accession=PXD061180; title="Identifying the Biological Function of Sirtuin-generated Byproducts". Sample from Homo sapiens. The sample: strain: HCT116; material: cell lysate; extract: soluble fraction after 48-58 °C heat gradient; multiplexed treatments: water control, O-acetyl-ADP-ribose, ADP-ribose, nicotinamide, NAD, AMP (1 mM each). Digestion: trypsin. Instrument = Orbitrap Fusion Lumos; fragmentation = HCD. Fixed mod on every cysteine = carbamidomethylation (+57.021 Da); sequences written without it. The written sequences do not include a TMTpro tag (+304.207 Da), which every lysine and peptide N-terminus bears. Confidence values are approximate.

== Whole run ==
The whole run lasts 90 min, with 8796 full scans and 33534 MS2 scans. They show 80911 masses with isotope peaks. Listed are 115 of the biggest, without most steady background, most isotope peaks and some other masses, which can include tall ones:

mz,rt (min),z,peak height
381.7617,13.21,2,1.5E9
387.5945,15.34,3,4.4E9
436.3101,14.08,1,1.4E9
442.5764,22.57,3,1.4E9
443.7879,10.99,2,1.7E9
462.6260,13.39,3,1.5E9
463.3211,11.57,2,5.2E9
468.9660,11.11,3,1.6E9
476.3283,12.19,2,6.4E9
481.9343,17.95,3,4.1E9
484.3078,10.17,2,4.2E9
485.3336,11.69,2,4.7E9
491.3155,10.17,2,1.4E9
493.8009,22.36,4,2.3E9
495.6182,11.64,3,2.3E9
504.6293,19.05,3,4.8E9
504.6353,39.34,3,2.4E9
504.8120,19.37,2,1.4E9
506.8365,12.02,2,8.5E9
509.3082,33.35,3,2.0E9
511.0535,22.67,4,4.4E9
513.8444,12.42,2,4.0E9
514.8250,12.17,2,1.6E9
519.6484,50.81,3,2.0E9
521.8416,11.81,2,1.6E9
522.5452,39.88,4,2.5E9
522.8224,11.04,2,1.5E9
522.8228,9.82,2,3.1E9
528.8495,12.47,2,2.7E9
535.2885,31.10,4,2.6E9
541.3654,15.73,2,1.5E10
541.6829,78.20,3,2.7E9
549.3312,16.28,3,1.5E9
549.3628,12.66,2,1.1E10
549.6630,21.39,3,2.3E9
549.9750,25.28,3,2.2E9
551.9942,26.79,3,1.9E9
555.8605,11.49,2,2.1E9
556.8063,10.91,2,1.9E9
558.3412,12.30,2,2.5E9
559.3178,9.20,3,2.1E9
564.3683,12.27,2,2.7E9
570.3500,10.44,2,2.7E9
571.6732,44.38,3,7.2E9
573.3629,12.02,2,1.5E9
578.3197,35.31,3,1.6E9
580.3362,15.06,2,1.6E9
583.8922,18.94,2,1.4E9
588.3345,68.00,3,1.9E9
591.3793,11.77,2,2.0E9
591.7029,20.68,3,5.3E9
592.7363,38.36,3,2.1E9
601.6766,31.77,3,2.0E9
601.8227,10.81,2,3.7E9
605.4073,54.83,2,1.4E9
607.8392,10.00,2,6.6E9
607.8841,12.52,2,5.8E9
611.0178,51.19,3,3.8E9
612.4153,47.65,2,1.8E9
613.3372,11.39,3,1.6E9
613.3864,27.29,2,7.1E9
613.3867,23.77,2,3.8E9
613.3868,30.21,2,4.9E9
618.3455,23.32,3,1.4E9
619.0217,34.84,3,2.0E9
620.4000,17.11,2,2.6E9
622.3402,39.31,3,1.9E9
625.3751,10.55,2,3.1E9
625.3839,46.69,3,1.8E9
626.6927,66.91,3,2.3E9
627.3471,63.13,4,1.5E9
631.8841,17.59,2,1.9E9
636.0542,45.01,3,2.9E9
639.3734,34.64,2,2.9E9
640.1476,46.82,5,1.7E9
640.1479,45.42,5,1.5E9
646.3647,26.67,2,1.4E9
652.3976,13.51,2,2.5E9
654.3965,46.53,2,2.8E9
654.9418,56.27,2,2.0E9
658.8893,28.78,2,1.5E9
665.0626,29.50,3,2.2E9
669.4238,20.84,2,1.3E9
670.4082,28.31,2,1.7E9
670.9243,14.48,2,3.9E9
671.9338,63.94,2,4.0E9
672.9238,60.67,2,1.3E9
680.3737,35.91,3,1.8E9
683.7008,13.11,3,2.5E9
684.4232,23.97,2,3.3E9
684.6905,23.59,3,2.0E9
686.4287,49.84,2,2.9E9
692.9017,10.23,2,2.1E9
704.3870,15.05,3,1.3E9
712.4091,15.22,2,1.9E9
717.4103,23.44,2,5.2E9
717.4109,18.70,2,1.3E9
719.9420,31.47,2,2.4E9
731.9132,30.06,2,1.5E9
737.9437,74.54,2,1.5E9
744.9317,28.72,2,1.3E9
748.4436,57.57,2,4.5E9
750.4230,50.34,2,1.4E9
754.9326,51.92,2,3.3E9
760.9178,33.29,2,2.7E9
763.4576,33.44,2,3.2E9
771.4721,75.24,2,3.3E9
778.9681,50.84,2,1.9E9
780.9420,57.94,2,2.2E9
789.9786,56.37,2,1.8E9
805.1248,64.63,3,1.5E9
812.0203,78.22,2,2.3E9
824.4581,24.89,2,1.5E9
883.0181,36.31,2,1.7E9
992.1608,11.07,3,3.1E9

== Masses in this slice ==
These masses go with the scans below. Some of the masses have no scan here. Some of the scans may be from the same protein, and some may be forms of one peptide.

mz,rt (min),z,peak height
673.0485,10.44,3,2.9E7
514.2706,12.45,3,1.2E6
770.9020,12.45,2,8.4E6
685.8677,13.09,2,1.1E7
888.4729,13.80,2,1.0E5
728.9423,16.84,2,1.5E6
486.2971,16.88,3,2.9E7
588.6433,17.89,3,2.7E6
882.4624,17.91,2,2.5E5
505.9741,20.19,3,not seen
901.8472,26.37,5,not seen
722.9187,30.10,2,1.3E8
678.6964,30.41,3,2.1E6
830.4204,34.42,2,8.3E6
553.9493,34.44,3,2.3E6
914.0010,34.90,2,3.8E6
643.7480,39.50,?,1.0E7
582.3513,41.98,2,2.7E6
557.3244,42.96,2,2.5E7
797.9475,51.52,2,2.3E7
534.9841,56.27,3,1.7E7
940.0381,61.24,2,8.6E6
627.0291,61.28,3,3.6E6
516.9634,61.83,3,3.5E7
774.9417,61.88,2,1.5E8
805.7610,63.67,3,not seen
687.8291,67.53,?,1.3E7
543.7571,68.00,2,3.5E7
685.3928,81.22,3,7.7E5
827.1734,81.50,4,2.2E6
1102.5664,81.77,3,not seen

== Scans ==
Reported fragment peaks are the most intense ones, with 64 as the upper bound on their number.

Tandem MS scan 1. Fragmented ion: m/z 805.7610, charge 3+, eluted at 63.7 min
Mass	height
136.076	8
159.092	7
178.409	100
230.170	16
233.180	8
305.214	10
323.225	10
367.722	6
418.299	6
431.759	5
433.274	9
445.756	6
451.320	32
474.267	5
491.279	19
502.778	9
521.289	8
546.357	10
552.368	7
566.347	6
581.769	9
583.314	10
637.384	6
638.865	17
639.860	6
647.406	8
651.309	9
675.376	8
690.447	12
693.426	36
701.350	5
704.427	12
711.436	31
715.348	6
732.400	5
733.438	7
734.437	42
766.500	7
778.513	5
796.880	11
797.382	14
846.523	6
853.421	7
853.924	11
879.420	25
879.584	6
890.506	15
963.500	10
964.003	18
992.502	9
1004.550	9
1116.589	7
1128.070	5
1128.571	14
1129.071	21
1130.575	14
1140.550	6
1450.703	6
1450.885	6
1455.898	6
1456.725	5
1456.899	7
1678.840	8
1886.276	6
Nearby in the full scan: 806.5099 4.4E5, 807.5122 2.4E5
Best hit: LTGAGWGGCTVSMVPADK
How sure: very strong, 99%
Protein: N-acetylgalactosamine kinase (GALK2, Q01415)
Ion assignments: Imm-W = 159.09, tag ion = 305.21, y4^2 = 367.72, b1 = 418.30, y1 = 451.32, y6-NH3^2 = 474.27, y2 = 566.35, y3 = 637.38, b4 = 647.41, b5 = 704.43, y4 = 734.44, b6 = 890.51, b8 = 1004.55

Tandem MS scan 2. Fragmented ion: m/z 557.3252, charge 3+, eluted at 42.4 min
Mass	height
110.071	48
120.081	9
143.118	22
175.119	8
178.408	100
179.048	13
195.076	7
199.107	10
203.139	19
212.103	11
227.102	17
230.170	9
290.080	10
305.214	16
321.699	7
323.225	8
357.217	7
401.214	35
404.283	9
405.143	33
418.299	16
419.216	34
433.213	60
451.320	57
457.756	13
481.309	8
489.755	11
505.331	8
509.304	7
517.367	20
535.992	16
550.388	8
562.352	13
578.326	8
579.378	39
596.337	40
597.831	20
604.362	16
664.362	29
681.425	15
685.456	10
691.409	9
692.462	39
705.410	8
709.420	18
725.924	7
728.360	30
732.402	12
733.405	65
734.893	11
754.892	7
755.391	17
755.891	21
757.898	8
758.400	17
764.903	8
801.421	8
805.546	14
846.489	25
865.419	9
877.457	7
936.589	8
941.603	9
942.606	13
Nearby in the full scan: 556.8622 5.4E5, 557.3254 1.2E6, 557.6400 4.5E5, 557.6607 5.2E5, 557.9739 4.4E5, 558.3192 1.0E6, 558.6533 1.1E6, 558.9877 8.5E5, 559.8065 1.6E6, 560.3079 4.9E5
Best hit: M(ox)FEHLLQK
How sure: very strong, 99%
Protein: FHF complex subunit HOOK interacting protein 2A (FHIP2A, Q5W0V3)
Ion assignments: Imm-H = 110.07, Imm-F = 120.08, tag ion = 305.21, b4^2 = 433.21, y1 = 451.32, b5^2 = 489.76, prec-CH4SO^3 = 535.99, y2-NH3 = 562.35, y2 = 579.38, b3-CH4SO = 664.36, y3 = 692.46, b3 = 728.36, b4-CH4SO = 801.42, y4 = 805.55, b4 = 865.42, y5 = 942.61

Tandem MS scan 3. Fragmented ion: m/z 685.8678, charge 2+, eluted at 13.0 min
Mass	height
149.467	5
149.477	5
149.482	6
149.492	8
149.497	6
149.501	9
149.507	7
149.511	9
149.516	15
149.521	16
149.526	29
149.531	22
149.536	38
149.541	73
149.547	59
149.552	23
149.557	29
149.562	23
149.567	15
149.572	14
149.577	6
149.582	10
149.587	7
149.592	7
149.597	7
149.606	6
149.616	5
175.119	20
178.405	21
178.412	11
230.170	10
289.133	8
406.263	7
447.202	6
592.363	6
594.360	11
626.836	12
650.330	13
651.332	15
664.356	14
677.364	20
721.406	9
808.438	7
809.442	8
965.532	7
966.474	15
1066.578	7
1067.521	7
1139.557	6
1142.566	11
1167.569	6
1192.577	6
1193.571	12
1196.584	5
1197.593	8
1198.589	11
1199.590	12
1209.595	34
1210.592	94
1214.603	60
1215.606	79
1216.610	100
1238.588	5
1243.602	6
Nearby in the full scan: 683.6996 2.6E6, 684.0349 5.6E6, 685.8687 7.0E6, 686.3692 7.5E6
Best hit: TSVESVGTMR
How sure: strong, 90%
Protein: Serine/threonine-protein kinase 3 (STK3, Q13188)
Ion assignments: y1 = 175.12, y2-NH3 = 289.13, b1 = 406.26, y4-NH3 = 447.20, b3 = 592.36, y6 = 650.33, b4 = 721.41, b5 = 808.44

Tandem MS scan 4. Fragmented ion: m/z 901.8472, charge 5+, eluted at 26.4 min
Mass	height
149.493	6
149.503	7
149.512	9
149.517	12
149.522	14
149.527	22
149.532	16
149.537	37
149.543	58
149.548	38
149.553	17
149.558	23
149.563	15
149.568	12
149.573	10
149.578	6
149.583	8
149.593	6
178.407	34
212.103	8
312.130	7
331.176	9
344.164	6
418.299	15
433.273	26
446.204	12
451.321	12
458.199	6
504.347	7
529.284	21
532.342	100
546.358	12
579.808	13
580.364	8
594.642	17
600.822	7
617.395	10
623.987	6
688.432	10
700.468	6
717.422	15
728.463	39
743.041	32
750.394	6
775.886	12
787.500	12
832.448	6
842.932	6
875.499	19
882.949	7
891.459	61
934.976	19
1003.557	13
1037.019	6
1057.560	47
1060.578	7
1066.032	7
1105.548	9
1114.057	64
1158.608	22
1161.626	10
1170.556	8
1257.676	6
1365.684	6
Best hit: QVPVM(ox)QGTGM(ox)QGASIQGGSQPGGFSPGQNQVTPQDHEK
How sure: very strong, 99%
Protein: Cleavage stimulation factor subunit 2 (CSTF2, P33240)
Ion assignments: int(PGG) = 212.10, int(PVM(ox)) = 344.16, b1 = 433.27, int(PGGFS) = 446.20, y1 = 451.32, a2 = 504.35, y6^2 = 529.28, b2 = 532.34, y7^2 = 579.81, y2 = 580.36, y13^3 = 594.64, a4 = 700.47, y3 = 717.42, b4 = 728.46, y18^3 = 743.04, y10^2 = 750.39, y4 = 832.45, y12^2 = 842.93, b5 = 875.50, y13-NH3^2 = 882.95, y13^2 = 891.46, y14^2 = 934.98, b6 = 1003.56, y16^2 = 1037.02, y6 = 1057.56, b7 = 1060.58, y18-NH3^2 = 1105.55, y18^2 = 1114.06, y7 = 1158.61, b8 = 1161.63, y8 = 1257.68, b10 = 1365.68

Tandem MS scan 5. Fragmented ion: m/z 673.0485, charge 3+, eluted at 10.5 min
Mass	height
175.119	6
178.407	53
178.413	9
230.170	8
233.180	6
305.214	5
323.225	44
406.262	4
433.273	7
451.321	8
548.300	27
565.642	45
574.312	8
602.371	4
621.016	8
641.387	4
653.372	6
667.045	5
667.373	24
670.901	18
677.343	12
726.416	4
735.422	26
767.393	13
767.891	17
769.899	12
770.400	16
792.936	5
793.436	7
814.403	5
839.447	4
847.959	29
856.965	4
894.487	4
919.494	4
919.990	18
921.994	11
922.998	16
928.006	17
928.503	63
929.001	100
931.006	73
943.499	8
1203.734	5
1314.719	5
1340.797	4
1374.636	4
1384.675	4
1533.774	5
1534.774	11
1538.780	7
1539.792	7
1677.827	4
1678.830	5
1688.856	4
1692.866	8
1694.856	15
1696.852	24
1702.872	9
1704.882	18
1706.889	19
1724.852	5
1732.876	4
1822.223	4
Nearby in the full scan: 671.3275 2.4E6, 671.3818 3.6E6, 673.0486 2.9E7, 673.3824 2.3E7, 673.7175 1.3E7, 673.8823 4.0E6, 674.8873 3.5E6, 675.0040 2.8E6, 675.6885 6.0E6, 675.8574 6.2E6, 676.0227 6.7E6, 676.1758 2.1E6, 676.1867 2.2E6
Best hit: no peptide assigned

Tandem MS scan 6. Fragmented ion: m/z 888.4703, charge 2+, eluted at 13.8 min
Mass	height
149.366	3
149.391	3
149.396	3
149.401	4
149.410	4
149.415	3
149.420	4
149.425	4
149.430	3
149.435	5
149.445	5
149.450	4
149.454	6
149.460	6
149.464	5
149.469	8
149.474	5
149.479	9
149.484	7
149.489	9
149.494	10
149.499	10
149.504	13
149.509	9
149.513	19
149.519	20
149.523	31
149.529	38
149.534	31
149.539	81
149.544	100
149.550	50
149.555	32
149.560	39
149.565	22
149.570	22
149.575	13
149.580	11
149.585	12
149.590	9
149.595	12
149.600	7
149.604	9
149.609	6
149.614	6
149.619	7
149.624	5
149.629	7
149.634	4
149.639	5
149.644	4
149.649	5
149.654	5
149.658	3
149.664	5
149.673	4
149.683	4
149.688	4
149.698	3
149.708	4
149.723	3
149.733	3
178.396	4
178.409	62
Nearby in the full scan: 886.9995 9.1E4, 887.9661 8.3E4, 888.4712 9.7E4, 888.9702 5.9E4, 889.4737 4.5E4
Best hit: not identified

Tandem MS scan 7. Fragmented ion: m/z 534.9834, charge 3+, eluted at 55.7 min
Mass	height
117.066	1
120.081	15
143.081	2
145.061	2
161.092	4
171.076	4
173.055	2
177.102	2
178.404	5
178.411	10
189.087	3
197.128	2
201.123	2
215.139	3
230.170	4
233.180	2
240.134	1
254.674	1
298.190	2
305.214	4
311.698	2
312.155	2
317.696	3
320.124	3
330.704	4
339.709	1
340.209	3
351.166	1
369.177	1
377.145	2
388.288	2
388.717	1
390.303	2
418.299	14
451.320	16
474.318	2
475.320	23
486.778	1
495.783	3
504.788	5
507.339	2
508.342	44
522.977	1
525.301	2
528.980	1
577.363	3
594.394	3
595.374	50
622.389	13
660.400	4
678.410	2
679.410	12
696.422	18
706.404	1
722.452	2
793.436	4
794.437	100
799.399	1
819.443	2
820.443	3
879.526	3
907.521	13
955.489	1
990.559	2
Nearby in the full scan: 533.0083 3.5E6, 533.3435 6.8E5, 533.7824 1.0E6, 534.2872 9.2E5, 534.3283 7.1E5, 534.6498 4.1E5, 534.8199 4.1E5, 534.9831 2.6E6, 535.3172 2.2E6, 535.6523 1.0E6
Best hit: LGFGDLTSGK
How sure: very strong, 99%
Protein: Cytochrome c oxidase assembly protein COX19 (COX19, Q49B96)
Ion assignments: int(SG-CO) = 117.07, Imm-F = 120.08, int(SG) = 145.06, int(TS-CO) = 161.09, int(TS-H2O) = 171.08, int(GD) = 173.06, int(TS) = 189.09, int(LT-H2O) = 197.13, int(LT) = 215.14, y2^2 = 254.67, y3^2 = 298.19, tag ion = 305.21, int(FGD) = 320.12, y4-H2O^2 = 339.71, int(GFGD) = 377.15, a1 = 390.30, b1 = 418.30, y1 = 451.32, b2 = 475.32, y2 = 508.34, prec-H2O^3 = 528.98, y3-H2O = 577.36, a3 = 594.39, y3 = 595.37, b3 = 622.39, y4-H2O = 678.41, b4 = 679.41, y4 = 696.42, b5 = 794.44, a6 = 879.53, b6 = 907.52, b7-H2O = 990.56

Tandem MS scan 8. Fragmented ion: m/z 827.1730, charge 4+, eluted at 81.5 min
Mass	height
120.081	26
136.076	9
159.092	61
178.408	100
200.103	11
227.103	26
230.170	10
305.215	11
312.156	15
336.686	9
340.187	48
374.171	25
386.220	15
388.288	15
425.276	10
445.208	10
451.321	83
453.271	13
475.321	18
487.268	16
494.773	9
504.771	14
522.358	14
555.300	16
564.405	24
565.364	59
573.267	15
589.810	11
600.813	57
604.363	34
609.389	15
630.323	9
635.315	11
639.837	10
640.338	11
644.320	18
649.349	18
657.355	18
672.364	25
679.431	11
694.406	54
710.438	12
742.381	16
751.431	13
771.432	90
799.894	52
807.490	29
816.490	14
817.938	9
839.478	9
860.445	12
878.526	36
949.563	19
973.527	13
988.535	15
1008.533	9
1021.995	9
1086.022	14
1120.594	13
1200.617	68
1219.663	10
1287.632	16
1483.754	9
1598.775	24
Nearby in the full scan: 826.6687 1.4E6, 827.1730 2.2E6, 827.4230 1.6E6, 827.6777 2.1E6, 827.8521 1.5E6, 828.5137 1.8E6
Best hit: HTEVPTGTCPVDPFEAQWAALENK
How sure: very strong, 99%
Protein: Protein numb homolog (NUMB, P49757)
Ion assignments: Imm-F = 120.08, Imm-W = 159.09, int(AQ) = 200.10, tag ion = 305.22, int(PVD) = 312.16, b3^2 = 336.69, int(PFE) = 374.17, b4^2 = 386.22, int(PFEA) = 445.21, y1 = 451.32, b7-H2O^2 = 504.77, b8-H2O^2 = 555.30, y2 = 565.36, int(PFEAQ) = 573.27, b9-H2O^2 = 635.32, b9^2 = 644.32, b3 = 672.36, y3 = 694.41, b11^2 = 742.38, b4 = 771.43, b12^2 = 799.89, y4 = 807.49, y5 = 878.53, y6 = 949.56, b16^2 = 1022.00, b17^2 = 1086.02, b9 = 1287.63, b11 = 1483.75, b12 = 1598.78

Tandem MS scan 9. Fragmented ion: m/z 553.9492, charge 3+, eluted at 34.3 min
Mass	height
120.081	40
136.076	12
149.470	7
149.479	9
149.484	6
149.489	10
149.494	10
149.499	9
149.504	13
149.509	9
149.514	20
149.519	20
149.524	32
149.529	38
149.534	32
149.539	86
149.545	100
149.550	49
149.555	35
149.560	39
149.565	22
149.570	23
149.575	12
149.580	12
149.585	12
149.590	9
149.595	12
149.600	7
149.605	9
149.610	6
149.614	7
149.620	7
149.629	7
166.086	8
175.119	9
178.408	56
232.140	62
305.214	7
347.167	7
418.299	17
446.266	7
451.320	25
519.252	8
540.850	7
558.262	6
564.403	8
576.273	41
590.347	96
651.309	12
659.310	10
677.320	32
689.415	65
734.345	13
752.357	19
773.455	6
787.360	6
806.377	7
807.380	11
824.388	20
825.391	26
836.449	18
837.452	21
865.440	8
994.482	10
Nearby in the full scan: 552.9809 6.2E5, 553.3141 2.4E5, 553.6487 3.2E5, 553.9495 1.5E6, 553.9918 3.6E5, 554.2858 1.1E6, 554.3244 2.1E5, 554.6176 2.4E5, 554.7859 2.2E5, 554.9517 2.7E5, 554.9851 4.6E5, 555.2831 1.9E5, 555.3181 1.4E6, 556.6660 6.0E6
Best hit: IGDVM(ox)FTGTADGR
How sure: very strong, 99%
Protein: Adipocyte plasma membrane-associated protein (APMAP, Q9HDC9)
Ion assignments: Imm-F = 120.08, y1 = 175.12, y2 = 232.14, tag ion = 305.21, y3 = 347.17, b1 = 418.30, y5 = 519.25, y6-H2O = 558.26, y6 = 576.27, b3 = 590.35, y7-H2O = 659.31, y7 = 677.32, b4 = 689.42, y8-H2O = 806.38, y8 = 824.39, b5 = 836.45

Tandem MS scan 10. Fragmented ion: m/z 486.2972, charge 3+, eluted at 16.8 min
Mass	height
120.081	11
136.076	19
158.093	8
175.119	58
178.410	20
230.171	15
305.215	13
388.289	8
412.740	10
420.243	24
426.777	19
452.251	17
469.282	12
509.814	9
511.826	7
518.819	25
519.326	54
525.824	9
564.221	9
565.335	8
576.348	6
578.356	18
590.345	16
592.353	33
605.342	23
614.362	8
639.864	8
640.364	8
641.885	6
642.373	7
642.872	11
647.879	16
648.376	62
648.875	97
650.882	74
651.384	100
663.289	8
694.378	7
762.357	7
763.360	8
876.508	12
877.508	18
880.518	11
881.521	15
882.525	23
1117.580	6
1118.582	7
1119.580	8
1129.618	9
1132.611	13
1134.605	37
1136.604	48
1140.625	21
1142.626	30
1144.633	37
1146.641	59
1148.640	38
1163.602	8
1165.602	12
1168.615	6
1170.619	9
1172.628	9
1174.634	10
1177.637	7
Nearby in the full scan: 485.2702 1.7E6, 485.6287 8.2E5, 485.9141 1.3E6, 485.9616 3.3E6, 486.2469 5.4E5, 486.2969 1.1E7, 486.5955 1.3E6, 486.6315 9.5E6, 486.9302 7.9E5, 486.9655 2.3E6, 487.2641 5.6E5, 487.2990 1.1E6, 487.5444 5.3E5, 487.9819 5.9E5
Best hit: DKPSFVR
How sure: strong, 95%
Protein: Protein unc-45 homolog A (UNC45A, Q9H3U1)
Ion assignments: Imm-F = 120.08, y1-NH3 = 158.09, y1 = 175.12, tag ion = 305.22, b1 = 420.24, b2^2 = 426.78, b4-H2O^2 = 509.81, b4^2 = 518.82, y6^2 = 519.33, b5^2 = 592.35, y5 = 605.34, b6^2 = 641.89

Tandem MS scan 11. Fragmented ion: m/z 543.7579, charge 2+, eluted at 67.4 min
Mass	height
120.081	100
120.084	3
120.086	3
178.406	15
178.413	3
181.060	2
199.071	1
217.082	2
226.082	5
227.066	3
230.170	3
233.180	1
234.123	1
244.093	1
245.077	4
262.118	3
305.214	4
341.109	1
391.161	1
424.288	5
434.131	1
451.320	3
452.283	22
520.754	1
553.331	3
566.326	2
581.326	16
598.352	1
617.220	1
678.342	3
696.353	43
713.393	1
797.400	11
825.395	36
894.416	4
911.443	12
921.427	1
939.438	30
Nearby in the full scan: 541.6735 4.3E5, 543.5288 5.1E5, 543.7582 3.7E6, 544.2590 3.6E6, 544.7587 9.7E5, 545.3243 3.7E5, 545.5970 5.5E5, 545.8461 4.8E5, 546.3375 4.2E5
Best hit: unknown

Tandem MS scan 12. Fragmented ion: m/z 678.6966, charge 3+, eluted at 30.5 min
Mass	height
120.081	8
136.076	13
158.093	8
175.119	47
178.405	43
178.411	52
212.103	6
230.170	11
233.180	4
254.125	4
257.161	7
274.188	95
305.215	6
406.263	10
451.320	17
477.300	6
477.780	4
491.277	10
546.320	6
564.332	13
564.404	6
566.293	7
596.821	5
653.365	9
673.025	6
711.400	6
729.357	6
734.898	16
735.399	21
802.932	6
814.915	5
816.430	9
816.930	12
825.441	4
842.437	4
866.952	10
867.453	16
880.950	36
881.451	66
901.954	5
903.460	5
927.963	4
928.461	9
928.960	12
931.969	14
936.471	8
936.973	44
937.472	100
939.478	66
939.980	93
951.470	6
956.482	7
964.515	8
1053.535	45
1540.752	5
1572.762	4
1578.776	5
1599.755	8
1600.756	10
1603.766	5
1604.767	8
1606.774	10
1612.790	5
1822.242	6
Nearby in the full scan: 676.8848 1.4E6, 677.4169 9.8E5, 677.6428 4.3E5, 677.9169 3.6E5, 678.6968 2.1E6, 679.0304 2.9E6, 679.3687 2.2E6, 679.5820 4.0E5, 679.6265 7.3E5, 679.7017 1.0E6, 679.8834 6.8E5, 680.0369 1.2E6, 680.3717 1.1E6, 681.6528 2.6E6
Best hit: TASFNRPNLYYEVR
How sure: very strong, 99%
Protein: ATP-dependent DNA helicase Q1 (RECQL, P46063)
Ion assignments: Imm-F = 120.08, Imm-Y = 136.08, y1-NH3 = 158.09, y1 = 175.12, y2-NH3 = 257.16, y2 = 274.19, tag ion = 305.22, b1 = 406.26, b2 = 477.30, b6^2 = 491.28, b3-H2O = 546.32, b3 = 564.33, y4 = 566.29, b8^2 = 596.82, b9^2 = 653.37, prec-NH3^3 = 673.03, b4 = 711.40, y5 = 729.36, b10^2 = 734.90, b10^2 13C = 735.40, y13^2 = 814.92, b11^2 = 816.43, b11^2 13C = 816.93, b5 = 825.44, y6 = 842.44, b12^2 = 880.95, b12^2 13C = 881.45, y7 = 956.48, b6-NH3 = 964.52, y8 = 1053.54, y12-NH3 = 1540.75

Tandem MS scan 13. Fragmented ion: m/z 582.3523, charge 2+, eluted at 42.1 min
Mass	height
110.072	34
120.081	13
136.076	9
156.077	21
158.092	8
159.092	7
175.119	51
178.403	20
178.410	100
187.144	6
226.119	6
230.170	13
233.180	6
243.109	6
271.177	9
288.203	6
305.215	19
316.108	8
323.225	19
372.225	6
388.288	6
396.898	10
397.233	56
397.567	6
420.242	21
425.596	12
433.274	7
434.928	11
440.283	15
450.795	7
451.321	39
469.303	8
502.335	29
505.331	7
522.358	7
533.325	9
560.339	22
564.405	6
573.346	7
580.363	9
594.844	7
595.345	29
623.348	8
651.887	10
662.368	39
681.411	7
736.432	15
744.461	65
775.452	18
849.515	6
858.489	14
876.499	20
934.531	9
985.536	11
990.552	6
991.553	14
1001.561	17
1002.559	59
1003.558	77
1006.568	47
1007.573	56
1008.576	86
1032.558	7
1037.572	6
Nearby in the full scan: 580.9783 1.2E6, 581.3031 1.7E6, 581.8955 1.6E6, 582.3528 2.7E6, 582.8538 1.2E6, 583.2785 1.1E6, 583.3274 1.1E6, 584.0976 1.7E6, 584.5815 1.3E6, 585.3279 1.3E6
Best hit: DIELTLR
How sure: very strong, 99%
Protein: NmrA-like family domain-containing protein 1 (NMRAL1, Q9HBL8)
Ion assignments: y1-NH3 = 158.09, y1 = 175.12, y2-NH3 = 271.18, y2 = 288.20, tag ion = 305.22, y3-NH3 = 372.23, b1 = 420.24, y4 = 502.34, a2 = 505.33, b2 = 533.33, prec-H2O^2 = 573.35, b3 = 662.37, y6 = 744.46, b4 = 775.45, b5-H2O = 858.49, b5 = 876.50

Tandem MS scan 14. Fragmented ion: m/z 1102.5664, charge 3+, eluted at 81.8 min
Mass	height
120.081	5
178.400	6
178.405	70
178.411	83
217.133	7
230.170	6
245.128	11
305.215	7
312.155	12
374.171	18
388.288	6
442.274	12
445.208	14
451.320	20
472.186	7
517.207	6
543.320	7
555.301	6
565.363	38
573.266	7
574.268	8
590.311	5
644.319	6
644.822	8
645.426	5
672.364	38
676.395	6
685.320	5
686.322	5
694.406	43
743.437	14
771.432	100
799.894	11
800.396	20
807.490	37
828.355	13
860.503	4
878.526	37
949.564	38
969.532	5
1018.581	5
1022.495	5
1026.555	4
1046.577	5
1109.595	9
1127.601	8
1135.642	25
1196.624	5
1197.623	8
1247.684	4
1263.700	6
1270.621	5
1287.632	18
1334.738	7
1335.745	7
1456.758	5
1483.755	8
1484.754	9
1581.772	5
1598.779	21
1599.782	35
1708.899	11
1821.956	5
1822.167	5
Same neutral mass as scan 8, at another charge and at about the same time. Shared peaks include scan 8's b12, b12^2, y1, y2, y3, y4, y5 and y6.
Best hit: HTEVPTGTCPVDPFEAQWAALENK
How sure: very strong, 99%
Protein: Protein numb homolog (NUMB, P49757)
Ion assignments: Imm-F = 120.08, int(PF-CO) = 217.13, int(PF) = 245.13, tag ion = 305.22, int(PVD) = 312.16, int(PFE) = 374.17, b1 = 442.27, int(PFEA) = 445.21, y1 = 451.32, int(CPVD) = 472.19, int(PTGTC) = 517.21, b2 = 543.32, b8-H2O^2 = 555.30, y2 = 565.36, int(PFEAQ) = 573.27, b9^2 = 644.32, b9^2 13C = 644.82, b3 = 672.36, y3-H2O = 676.40, int(PVDPFE) = 685.32, y3 = 694.41, a4 = 743.44, b4 = 771.43, b12^2 = 799.89, b12^2 13C = 800.40, y4 = 807.49, y5 = 878.53, y6 = 949.56, b6 = 969.53, b7 = 1026.56, b8-H2O = 1109.60, b8 = 1127.60, y7 = 1135.64, y8 = 1263.70, b9 = 1287.63, y9 = 1334.74, y9 13C = 1335.75, b11 = 1483.76, b11 13C = 1484.75, b12 = 1598.78, b12 13C = 1599.78

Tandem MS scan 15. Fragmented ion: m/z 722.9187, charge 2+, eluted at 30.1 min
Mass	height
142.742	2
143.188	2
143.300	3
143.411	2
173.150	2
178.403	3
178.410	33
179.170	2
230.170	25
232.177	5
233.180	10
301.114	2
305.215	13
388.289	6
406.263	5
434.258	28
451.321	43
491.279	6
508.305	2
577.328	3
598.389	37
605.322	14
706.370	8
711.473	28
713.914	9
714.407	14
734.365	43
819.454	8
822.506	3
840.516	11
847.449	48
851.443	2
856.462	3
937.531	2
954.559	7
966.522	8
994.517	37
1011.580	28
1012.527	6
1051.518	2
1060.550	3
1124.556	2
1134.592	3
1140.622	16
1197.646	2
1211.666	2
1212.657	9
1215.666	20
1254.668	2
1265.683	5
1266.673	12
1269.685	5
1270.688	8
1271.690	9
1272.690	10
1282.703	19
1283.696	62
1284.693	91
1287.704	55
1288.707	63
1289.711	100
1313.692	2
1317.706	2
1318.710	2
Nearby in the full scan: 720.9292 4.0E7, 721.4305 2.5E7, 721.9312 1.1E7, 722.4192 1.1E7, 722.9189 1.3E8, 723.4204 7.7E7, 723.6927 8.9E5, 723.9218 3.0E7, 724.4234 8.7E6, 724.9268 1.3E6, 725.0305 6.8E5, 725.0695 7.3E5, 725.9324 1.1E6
Best hit: EGNELFK
How sure: very strong, 99%
Protein: Protein unc-45 homolog A (UNC45A, Q9H3U1)
Ion assignments: int(GNE) = 301.11, tag ion = 305.22, a1 = 406.26, b1 = 434.26, y1 = 451.32, b2 = 491.28, a3 = 577.33, y2 = 598.39, b3 = 605.32, a4 = 706.37, y3 = 711.47, prec-H2O^2 = 713.91, prec-NH3^2 = 714.41, b4 = 734.37, a5 = 819.45, y4-H2O = 822.51, y4 = 840.52, b5 = 847.45, y5-NH3 = 937.53, y5 = 954.56, a6 = 966.52, b6 = 994.52, y6 = 1011.58

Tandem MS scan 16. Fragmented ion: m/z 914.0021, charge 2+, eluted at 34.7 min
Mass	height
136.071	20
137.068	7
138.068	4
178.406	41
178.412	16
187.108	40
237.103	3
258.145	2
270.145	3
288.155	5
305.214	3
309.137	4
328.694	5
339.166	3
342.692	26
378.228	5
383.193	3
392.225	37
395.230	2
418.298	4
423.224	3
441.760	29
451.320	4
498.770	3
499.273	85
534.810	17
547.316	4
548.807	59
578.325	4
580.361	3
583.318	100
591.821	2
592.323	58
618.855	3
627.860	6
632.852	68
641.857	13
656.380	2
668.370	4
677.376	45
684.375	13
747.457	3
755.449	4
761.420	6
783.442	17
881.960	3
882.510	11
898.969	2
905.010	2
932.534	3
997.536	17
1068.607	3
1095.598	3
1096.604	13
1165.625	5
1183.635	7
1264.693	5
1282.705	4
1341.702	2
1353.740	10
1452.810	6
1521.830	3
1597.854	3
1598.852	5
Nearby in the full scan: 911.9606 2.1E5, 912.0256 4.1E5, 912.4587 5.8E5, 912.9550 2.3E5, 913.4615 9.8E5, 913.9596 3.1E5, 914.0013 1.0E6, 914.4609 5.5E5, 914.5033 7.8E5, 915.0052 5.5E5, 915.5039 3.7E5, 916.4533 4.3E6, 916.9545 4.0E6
Best hit: QNHVVDVSVAVSTPA
How sure: very strong, 99%
Protein: Dihydrolipoyllysine-residue acetyltransferase component of pyruvate dehydrogenase complex, mitochondrial (DLAT, P10515)
Ion assignments: y2 = 187.11, int(SVA) = 258.15, y3-H2O = 270.15, y3 = 288.16, tag ion = 305.21, b2 = 547.32, b7^2 = 548.81, b8-H2O^2 = 583.32, b8^2 = 592.32, b9-H2O^2 = 632.85, b9^2 = 641.86, a3 = 656.38, b10-H2O^2 = 668.37, b10^2 = 677.38, b3 = 684.38, a4 = 755.45, b12-H2O^2 = 761.42, b4 = 783.44, b5 = 882.51, b6 = 997.54, a7 = 1068.61, b7 = 1096.60, b8-H2O = 1165.63, b8 = 1183.64, b9-H2O = 1264.69, b9 = 1282.71, b10 = 1353.74, b11 = 1452.81, b12-H2O = 1521.83

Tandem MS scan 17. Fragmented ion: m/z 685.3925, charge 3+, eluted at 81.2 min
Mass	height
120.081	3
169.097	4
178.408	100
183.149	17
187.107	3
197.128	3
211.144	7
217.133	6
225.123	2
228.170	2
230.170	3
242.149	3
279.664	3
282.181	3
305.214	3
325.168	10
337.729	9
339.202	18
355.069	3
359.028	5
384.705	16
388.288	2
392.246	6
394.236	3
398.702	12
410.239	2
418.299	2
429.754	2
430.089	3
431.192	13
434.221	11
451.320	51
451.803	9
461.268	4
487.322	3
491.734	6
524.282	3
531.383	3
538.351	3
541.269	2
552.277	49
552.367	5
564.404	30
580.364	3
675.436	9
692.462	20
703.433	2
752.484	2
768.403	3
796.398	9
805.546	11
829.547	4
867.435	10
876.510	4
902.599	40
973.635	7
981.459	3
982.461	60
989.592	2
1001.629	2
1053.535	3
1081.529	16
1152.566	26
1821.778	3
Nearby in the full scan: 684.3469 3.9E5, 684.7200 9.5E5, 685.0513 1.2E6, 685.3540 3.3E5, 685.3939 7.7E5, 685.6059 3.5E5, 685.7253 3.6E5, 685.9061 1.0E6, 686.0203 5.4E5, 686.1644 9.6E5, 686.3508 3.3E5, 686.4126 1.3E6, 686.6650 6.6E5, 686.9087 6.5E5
Best hit: SCPFADVAPLQLK
How sure: very strong, 99%
Protein: Apoptosis regulatory protein Siva (SIVA1, O15304)
Ion assignments: Imm-F = 120.08, int(AP) = 169.10, int(PL-CO) = 183.15, int(PL) = 211.14, int(LQ) = 242.15, int(APL) = 282.18, tag ion = 305.21, int(PLQ) = 339.20, b1 = 392.25, int(APLQ) = 410.24, int(PFAD) = 431.19, y1 = 451.32, y5^2 = 451.80, y6^2 = 487.32, a2 = 524.28, b2 = 552.28, y2 = 564.40, y3-NH3 = 675.44, y3 = 692.46, a4 = 768.40, b4 = 796.40, y4 = 805.55, b5 = 867.44, y5 = 902.60, y6 = 973.64, b6 = 982.46, a7 = 1053.54, b7 = 1081.53, b8 = 1152.57

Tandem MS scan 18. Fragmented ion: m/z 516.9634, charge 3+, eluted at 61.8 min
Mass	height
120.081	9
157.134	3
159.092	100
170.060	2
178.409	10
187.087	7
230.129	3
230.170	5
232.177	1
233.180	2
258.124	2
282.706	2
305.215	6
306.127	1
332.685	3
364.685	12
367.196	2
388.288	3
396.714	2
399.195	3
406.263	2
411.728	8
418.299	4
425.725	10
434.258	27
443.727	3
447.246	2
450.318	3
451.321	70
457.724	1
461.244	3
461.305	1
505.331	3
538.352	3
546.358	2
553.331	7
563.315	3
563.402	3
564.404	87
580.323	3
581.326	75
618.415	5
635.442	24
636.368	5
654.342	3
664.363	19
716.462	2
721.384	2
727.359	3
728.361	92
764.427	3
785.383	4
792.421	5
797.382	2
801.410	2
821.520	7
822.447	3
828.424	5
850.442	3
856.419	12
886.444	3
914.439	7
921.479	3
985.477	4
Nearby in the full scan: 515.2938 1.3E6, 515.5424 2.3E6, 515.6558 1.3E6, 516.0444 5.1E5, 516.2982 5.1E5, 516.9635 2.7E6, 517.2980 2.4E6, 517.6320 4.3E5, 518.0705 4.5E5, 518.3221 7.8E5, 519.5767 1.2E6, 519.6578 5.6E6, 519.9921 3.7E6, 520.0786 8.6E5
Best hit: EFM(ox)WALK
How sure: very strong, 99%
Protein: Myotrophin (MTPN, P58546)
Ion assignments: Imm-F = 120.08, Imm-W = 159.09, int(WA-CO) = 230.13, int(WA) = 258.12, y2^2 = 282.71, tag ion = 305.22, a1 = 406.26, b1 = 434.26, y1 = 451.32, a2 = 553.33, b2-H2O = 563.32, y2 = 564.40, b2 = 581.33, y3-NH3 = 618.42, y3 = 635.44, b3-CH4SO = 664.36, b3 = 728.36, y4 = 821.52, b4-CH4SO = 850.44, a4 = 886.44, b4 = 914.44, b5-CH4SO = 921.48, b5 = 985.48

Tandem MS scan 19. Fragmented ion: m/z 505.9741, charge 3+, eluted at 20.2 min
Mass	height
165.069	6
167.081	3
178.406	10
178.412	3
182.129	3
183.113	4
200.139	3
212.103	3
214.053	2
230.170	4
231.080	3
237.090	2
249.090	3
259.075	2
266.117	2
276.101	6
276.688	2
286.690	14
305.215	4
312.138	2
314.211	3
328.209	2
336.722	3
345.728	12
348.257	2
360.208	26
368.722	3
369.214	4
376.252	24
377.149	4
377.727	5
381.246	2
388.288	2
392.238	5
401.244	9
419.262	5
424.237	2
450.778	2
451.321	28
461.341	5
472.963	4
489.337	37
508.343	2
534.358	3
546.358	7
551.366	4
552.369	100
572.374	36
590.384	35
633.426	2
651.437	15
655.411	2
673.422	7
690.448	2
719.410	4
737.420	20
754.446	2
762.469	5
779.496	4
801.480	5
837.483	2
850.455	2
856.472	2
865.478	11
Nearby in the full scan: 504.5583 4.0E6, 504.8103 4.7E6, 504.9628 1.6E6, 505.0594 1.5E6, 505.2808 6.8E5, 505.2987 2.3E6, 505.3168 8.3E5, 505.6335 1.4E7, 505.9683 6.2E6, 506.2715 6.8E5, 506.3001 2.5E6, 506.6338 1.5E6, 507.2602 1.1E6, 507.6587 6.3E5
Best hit: AITM(ox)QVTK
How sure: very strong, 99%
Protein: ATP-dependent DNA helicase Q1 (RECQL, P46063)
Ion assignments: int(TM(ox)-H2O) = 231.08, int(TM(ox)) = 249.09, int(M(ox)Q) = 276.10, y2^2 = 276.69, tag ion = 305.22, a1 = 348.26, b1 = 376.25, int(TM(ox)Q) = 377.15, y4-H2O^2 = 381.25, y1 = 451.32, a2 = 461.34, b2 = 489.34, y2-H2O = 534.36, y2 = 552.37, b3-H2O = 572.37, b3 = 590.38, y3-H2O = 633.43, y3 = 651.44, b4-CH4SO = 673.42, b4-H2O = 719.41, b4 = 737.42, y4-NH3 = 762.47, y4 = 779.50, b5-CH4SO = 801.48, a5 = 837.48, b5 = 865.48

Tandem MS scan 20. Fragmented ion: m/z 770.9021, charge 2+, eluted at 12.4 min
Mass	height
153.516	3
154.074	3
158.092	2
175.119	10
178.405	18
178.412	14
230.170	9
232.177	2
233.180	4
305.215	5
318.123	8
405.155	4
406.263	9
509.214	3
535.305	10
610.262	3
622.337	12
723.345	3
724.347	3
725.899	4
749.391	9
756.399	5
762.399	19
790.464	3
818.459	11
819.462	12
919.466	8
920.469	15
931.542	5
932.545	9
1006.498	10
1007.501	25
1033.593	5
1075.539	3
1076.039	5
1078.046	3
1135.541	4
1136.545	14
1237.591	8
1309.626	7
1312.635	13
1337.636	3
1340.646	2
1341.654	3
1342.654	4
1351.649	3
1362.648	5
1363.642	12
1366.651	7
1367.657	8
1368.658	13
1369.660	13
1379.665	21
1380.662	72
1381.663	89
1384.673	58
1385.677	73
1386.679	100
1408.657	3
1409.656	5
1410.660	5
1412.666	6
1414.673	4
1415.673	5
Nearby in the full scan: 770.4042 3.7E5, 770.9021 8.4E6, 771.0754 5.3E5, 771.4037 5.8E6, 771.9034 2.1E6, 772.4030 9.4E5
Best hit: TESPVLTSSCR
How sure: strong, 90%
Protein: Protein unc-45 homolog A (UNC45A, Q9H3U1)
Ion assignments: y1-NH3 = 158.09, y1 = 175.12, tag ion = 305.22, y2-NH3 = 318.12, y3-NH3 = 405.16, b1 = 406.26, y4 = 509.21, b2 = 535.31, y5 = 610.26, b3 = 622.34, y6 = 723.35, a5 = 790.46, b5 = 818.46, b5 13C = 819.46, y8 = 919.47, b6 = 931.54, y9 = 1006.50, y10 = 1135.54

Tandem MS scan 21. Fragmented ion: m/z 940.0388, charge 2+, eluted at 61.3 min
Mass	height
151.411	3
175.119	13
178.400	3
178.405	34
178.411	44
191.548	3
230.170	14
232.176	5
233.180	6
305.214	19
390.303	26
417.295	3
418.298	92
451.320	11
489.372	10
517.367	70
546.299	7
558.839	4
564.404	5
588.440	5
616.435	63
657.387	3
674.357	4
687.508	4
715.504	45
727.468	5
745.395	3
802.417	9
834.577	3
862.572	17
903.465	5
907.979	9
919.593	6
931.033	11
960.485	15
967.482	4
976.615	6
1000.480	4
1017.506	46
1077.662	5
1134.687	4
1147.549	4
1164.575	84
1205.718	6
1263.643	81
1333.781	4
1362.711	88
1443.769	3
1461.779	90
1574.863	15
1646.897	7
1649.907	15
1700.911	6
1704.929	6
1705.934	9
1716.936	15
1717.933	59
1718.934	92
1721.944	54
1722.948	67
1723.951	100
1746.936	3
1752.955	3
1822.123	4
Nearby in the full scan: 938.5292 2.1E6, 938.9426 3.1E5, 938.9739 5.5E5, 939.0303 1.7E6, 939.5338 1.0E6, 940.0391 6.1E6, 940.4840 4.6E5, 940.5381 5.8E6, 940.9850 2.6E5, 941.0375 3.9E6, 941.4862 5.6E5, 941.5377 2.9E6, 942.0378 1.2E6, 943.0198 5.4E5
Best hit: LVVVFGGTGAQGGSVAR
How sure: very strong, 99%
Protein: NmrA-like family domain-containing protein 1 (NMRAL1, Q9HBL8)
Ion assignments: y1 = 175.12, tag ion = 305.21, a1 = 390.30, b1 = 418.30, a2 = 489.37, b2 = 517.37, y6 = 546.30, a3 = 588.44, b3 = 616.44, y7 = 674.36, a4 = 687.51, b4 = 715.50, y8 = 745.40, y9 = 802.42, a5 = 834.58, b5 = 862.57, y10 = 903.47, b6 = 919.59, prec-H2O^2 = 931.03, y11 = 960.49, b7 = 976.62, y12-NH3 = 1000.48, y12 = 1017.51, b8 = 1077.66, b9 = 1134.69, y13-NH3 = 1147.55, y13 = 1164.58, b10 = 1205.72, y14 = 1263.64, b11 = 1333.78, y15 = 1362.71, y16-H2O = 1443.77, y16 = 1461.78

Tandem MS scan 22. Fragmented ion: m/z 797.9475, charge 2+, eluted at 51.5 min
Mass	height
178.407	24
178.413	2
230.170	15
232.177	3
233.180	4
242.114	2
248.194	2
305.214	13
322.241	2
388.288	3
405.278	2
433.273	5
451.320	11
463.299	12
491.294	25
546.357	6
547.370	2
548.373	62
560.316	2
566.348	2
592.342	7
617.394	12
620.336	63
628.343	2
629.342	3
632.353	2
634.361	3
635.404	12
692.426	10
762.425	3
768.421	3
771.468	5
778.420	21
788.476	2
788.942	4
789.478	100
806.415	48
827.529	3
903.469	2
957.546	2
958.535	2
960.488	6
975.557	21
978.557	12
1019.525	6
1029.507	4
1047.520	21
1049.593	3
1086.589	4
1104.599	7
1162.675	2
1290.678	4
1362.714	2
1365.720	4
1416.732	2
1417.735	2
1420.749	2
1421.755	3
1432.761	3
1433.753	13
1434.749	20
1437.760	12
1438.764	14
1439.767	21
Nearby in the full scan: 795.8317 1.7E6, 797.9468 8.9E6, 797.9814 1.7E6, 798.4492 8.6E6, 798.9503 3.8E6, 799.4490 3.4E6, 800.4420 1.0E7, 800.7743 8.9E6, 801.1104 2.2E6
Best hit: WEWPGSPK
How sure: very strong, 99%
Protein: FHF complex subunit HOOK interacting protein 2A (FHIP2A, Q5W0V3)
Ion assignments: int(PGS) = 242.11, tag ion = 305.21, y1 = 451.32, a1 = 463.30, b1 = 491.29, y2 = 548.37, a2 = 592.34, y3-H2O = 617.39, b2 = 620.34, y3 = 635.40, y4 = 692.43, y5-H2O = 771.47, a3 = 778.42, prec-H2O^2 = 788.94, y5 = 789.48, b3 = 806.42, b4 = 903.47, y6-H2O = 957.55, y6-NH3 = 958.54, b5 = 960.49, y6 = 975.56, a6 = 1019.53, b6-H2O = 1029.51, b6 = 1047.52, y7-H2O = 1086.59, y7 = 1104.60

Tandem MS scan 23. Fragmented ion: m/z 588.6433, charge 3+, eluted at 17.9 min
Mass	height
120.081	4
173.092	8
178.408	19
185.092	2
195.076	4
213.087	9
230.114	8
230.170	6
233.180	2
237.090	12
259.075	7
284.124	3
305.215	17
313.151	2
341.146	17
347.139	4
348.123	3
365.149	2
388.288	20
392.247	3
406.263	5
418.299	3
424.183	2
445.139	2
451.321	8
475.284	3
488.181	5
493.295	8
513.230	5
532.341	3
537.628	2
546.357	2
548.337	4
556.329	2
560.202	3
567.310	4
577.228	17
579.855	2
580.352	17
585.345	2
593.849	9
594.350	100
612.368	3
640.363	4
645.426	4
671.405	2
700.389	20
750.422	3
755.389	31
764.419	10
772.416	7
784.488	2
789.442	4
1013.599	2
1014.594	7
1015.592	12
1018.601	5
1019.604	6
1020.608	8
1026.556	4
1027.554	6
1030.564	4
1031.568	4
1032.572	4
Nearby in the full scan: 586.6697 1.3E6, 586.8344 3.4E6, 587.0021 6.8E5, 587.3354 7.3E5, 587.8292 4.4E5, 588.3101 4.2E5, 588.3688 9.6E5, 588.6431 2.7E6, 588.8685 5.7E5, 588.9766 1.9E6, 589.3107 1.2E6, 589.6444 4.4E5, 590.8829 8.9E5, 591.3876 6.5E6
Best hit: TSFDKPDQM(ox)A
How sure: very strong, 99%
Protein: Nck-associated protein 1 (NCKAP1, Q9Y2A7)
Ion assignments: Imm-F = 120.08, y2-CH4SO = 173.09, int(PD-CO) = 185.09, int(PD) = 213.09, y2 = 237.09, tag ion = 305.22, int(PDQ) = 341.15, y3-H2O = 347.14, y3-NH3 = 348.12, y3 = 365.15, b1 = 406.26, b2-H2O = 475.28, int(PDQM(ox)) = 488.18, b2 = 493.30, y5-CH4SO = 513.23, int(DK) = 548.34, y5-NH3 = 560.20, prec-CH4SO^3 = 567.31, y5 = 577.23, b5-H2O^2 = 585.35, b5^2 = 594.35, a3 = 612.37, b3 = 640.36, b7^2 = 700.39, b4 = 755.39, b8^2 = 764.42

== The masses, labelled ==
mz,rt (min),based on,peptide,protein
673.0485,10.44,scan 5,no label,-
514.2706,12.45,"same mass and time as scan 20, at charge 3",TESPVLTSSCR,UNC45A
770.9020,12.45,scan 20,TESPVLTSSCR,UNC45A
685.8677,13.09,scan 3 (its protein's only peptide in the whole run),TSVESVGTMR,STK3 (rests on one peptide)
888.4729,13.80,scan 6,no label,-
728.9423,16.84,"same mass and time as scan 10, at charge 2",DKPSFVR,UNC45A
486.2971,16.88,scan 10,DKPSFVR,UNC45A
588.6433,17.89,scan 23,TSFDKPDQM(ox)A,NCKAP1
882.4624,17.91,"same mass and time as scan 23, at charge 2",TSFDKPDQM(ox)A,NCKAP1
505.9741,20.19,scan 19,AITM(ox)QVTK,RECQL
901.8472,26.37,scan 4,QVPVM(ox)QGTGM(ox)QGASIQGGSQPGGFSPGQNQVTPQDHEK,CSTF2
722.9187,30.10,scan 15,EGNELFK,UNC45A
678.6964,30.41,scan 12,TASFNRPNLYYEVR,RECQL
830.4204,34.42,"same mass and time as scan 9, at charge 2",IGDVM(ox)FTGTADGR,APMAP
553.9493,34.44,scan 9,IGDVM(ox)FTGTADGR,APMAP
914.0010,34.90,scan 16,QNHVVDVSVAVSTPA,DLAT
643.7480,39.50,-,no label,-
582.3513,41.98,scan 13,DIELTLR,NMRAL1
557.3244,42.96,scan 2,M(ox)FEHLLQK,FHIP2A
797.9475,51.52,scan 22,WEWPGSPK,FHIP2A
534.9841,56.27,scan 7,LGFGDLTSGK,COX19
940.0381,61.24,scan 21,LVVVFGGTGAQGGSVAR,NMRAL1
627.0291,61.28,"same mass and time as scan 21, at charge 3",LVVVFGGTGAQGGSVAR,NMRAL1
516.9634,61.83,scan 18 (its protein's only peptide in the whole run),EFM(ox)WALK,MTPN (rests on one peptide)
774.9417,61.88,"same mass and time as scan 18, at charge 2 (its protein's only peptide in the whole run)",EFM(ox)WALK,MTPN (rests on one peptide)
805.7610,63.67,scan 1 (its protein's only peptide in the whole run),LTGAGWGGCTVSMVPADK,GALK2 (rests on one peptide)
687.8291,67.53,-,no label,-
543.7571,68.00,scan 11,no label,-
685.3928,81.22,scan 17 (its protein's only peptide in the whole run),SCPFADVAPLQLK,SIVA1 (rests on one peptide)
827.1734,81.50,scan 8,HTEVPTGTCPVDPFEAQWAALENK,NUMB
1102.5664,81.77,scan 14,HTEVPTGTCPVDPFEAQWAALENK,NUMB

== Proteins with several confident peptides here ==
- Scans 2 and 22: 2 peptides of FHF complex subunit HOOK interacting protein 2A (FHIP2A, Q5W0V3). These scans cover residues 474-481 and 612-619 of its 765 residues.
- Scans 10, 15 and 20: 3 peptides of Protein unc-45 homolog A (UNC45A, Q9H3U1). These scans cover residues 27-33, 627-633 and 654-664 of its 944 residues.
- Scans 12 and 19: 2 peptides of ATP-dependent DNA helicase Q1 (RECQL, P46063). These scans cover residues 278-291 and 585-592 of its 649 residues.
- Scans 13 and 21: 2 peptides of NmrA-like family domain-containing protein 1 (NMRAL1, Q9HBL8). These scans cover residues 6-22 and 271-277 of its 299 residues.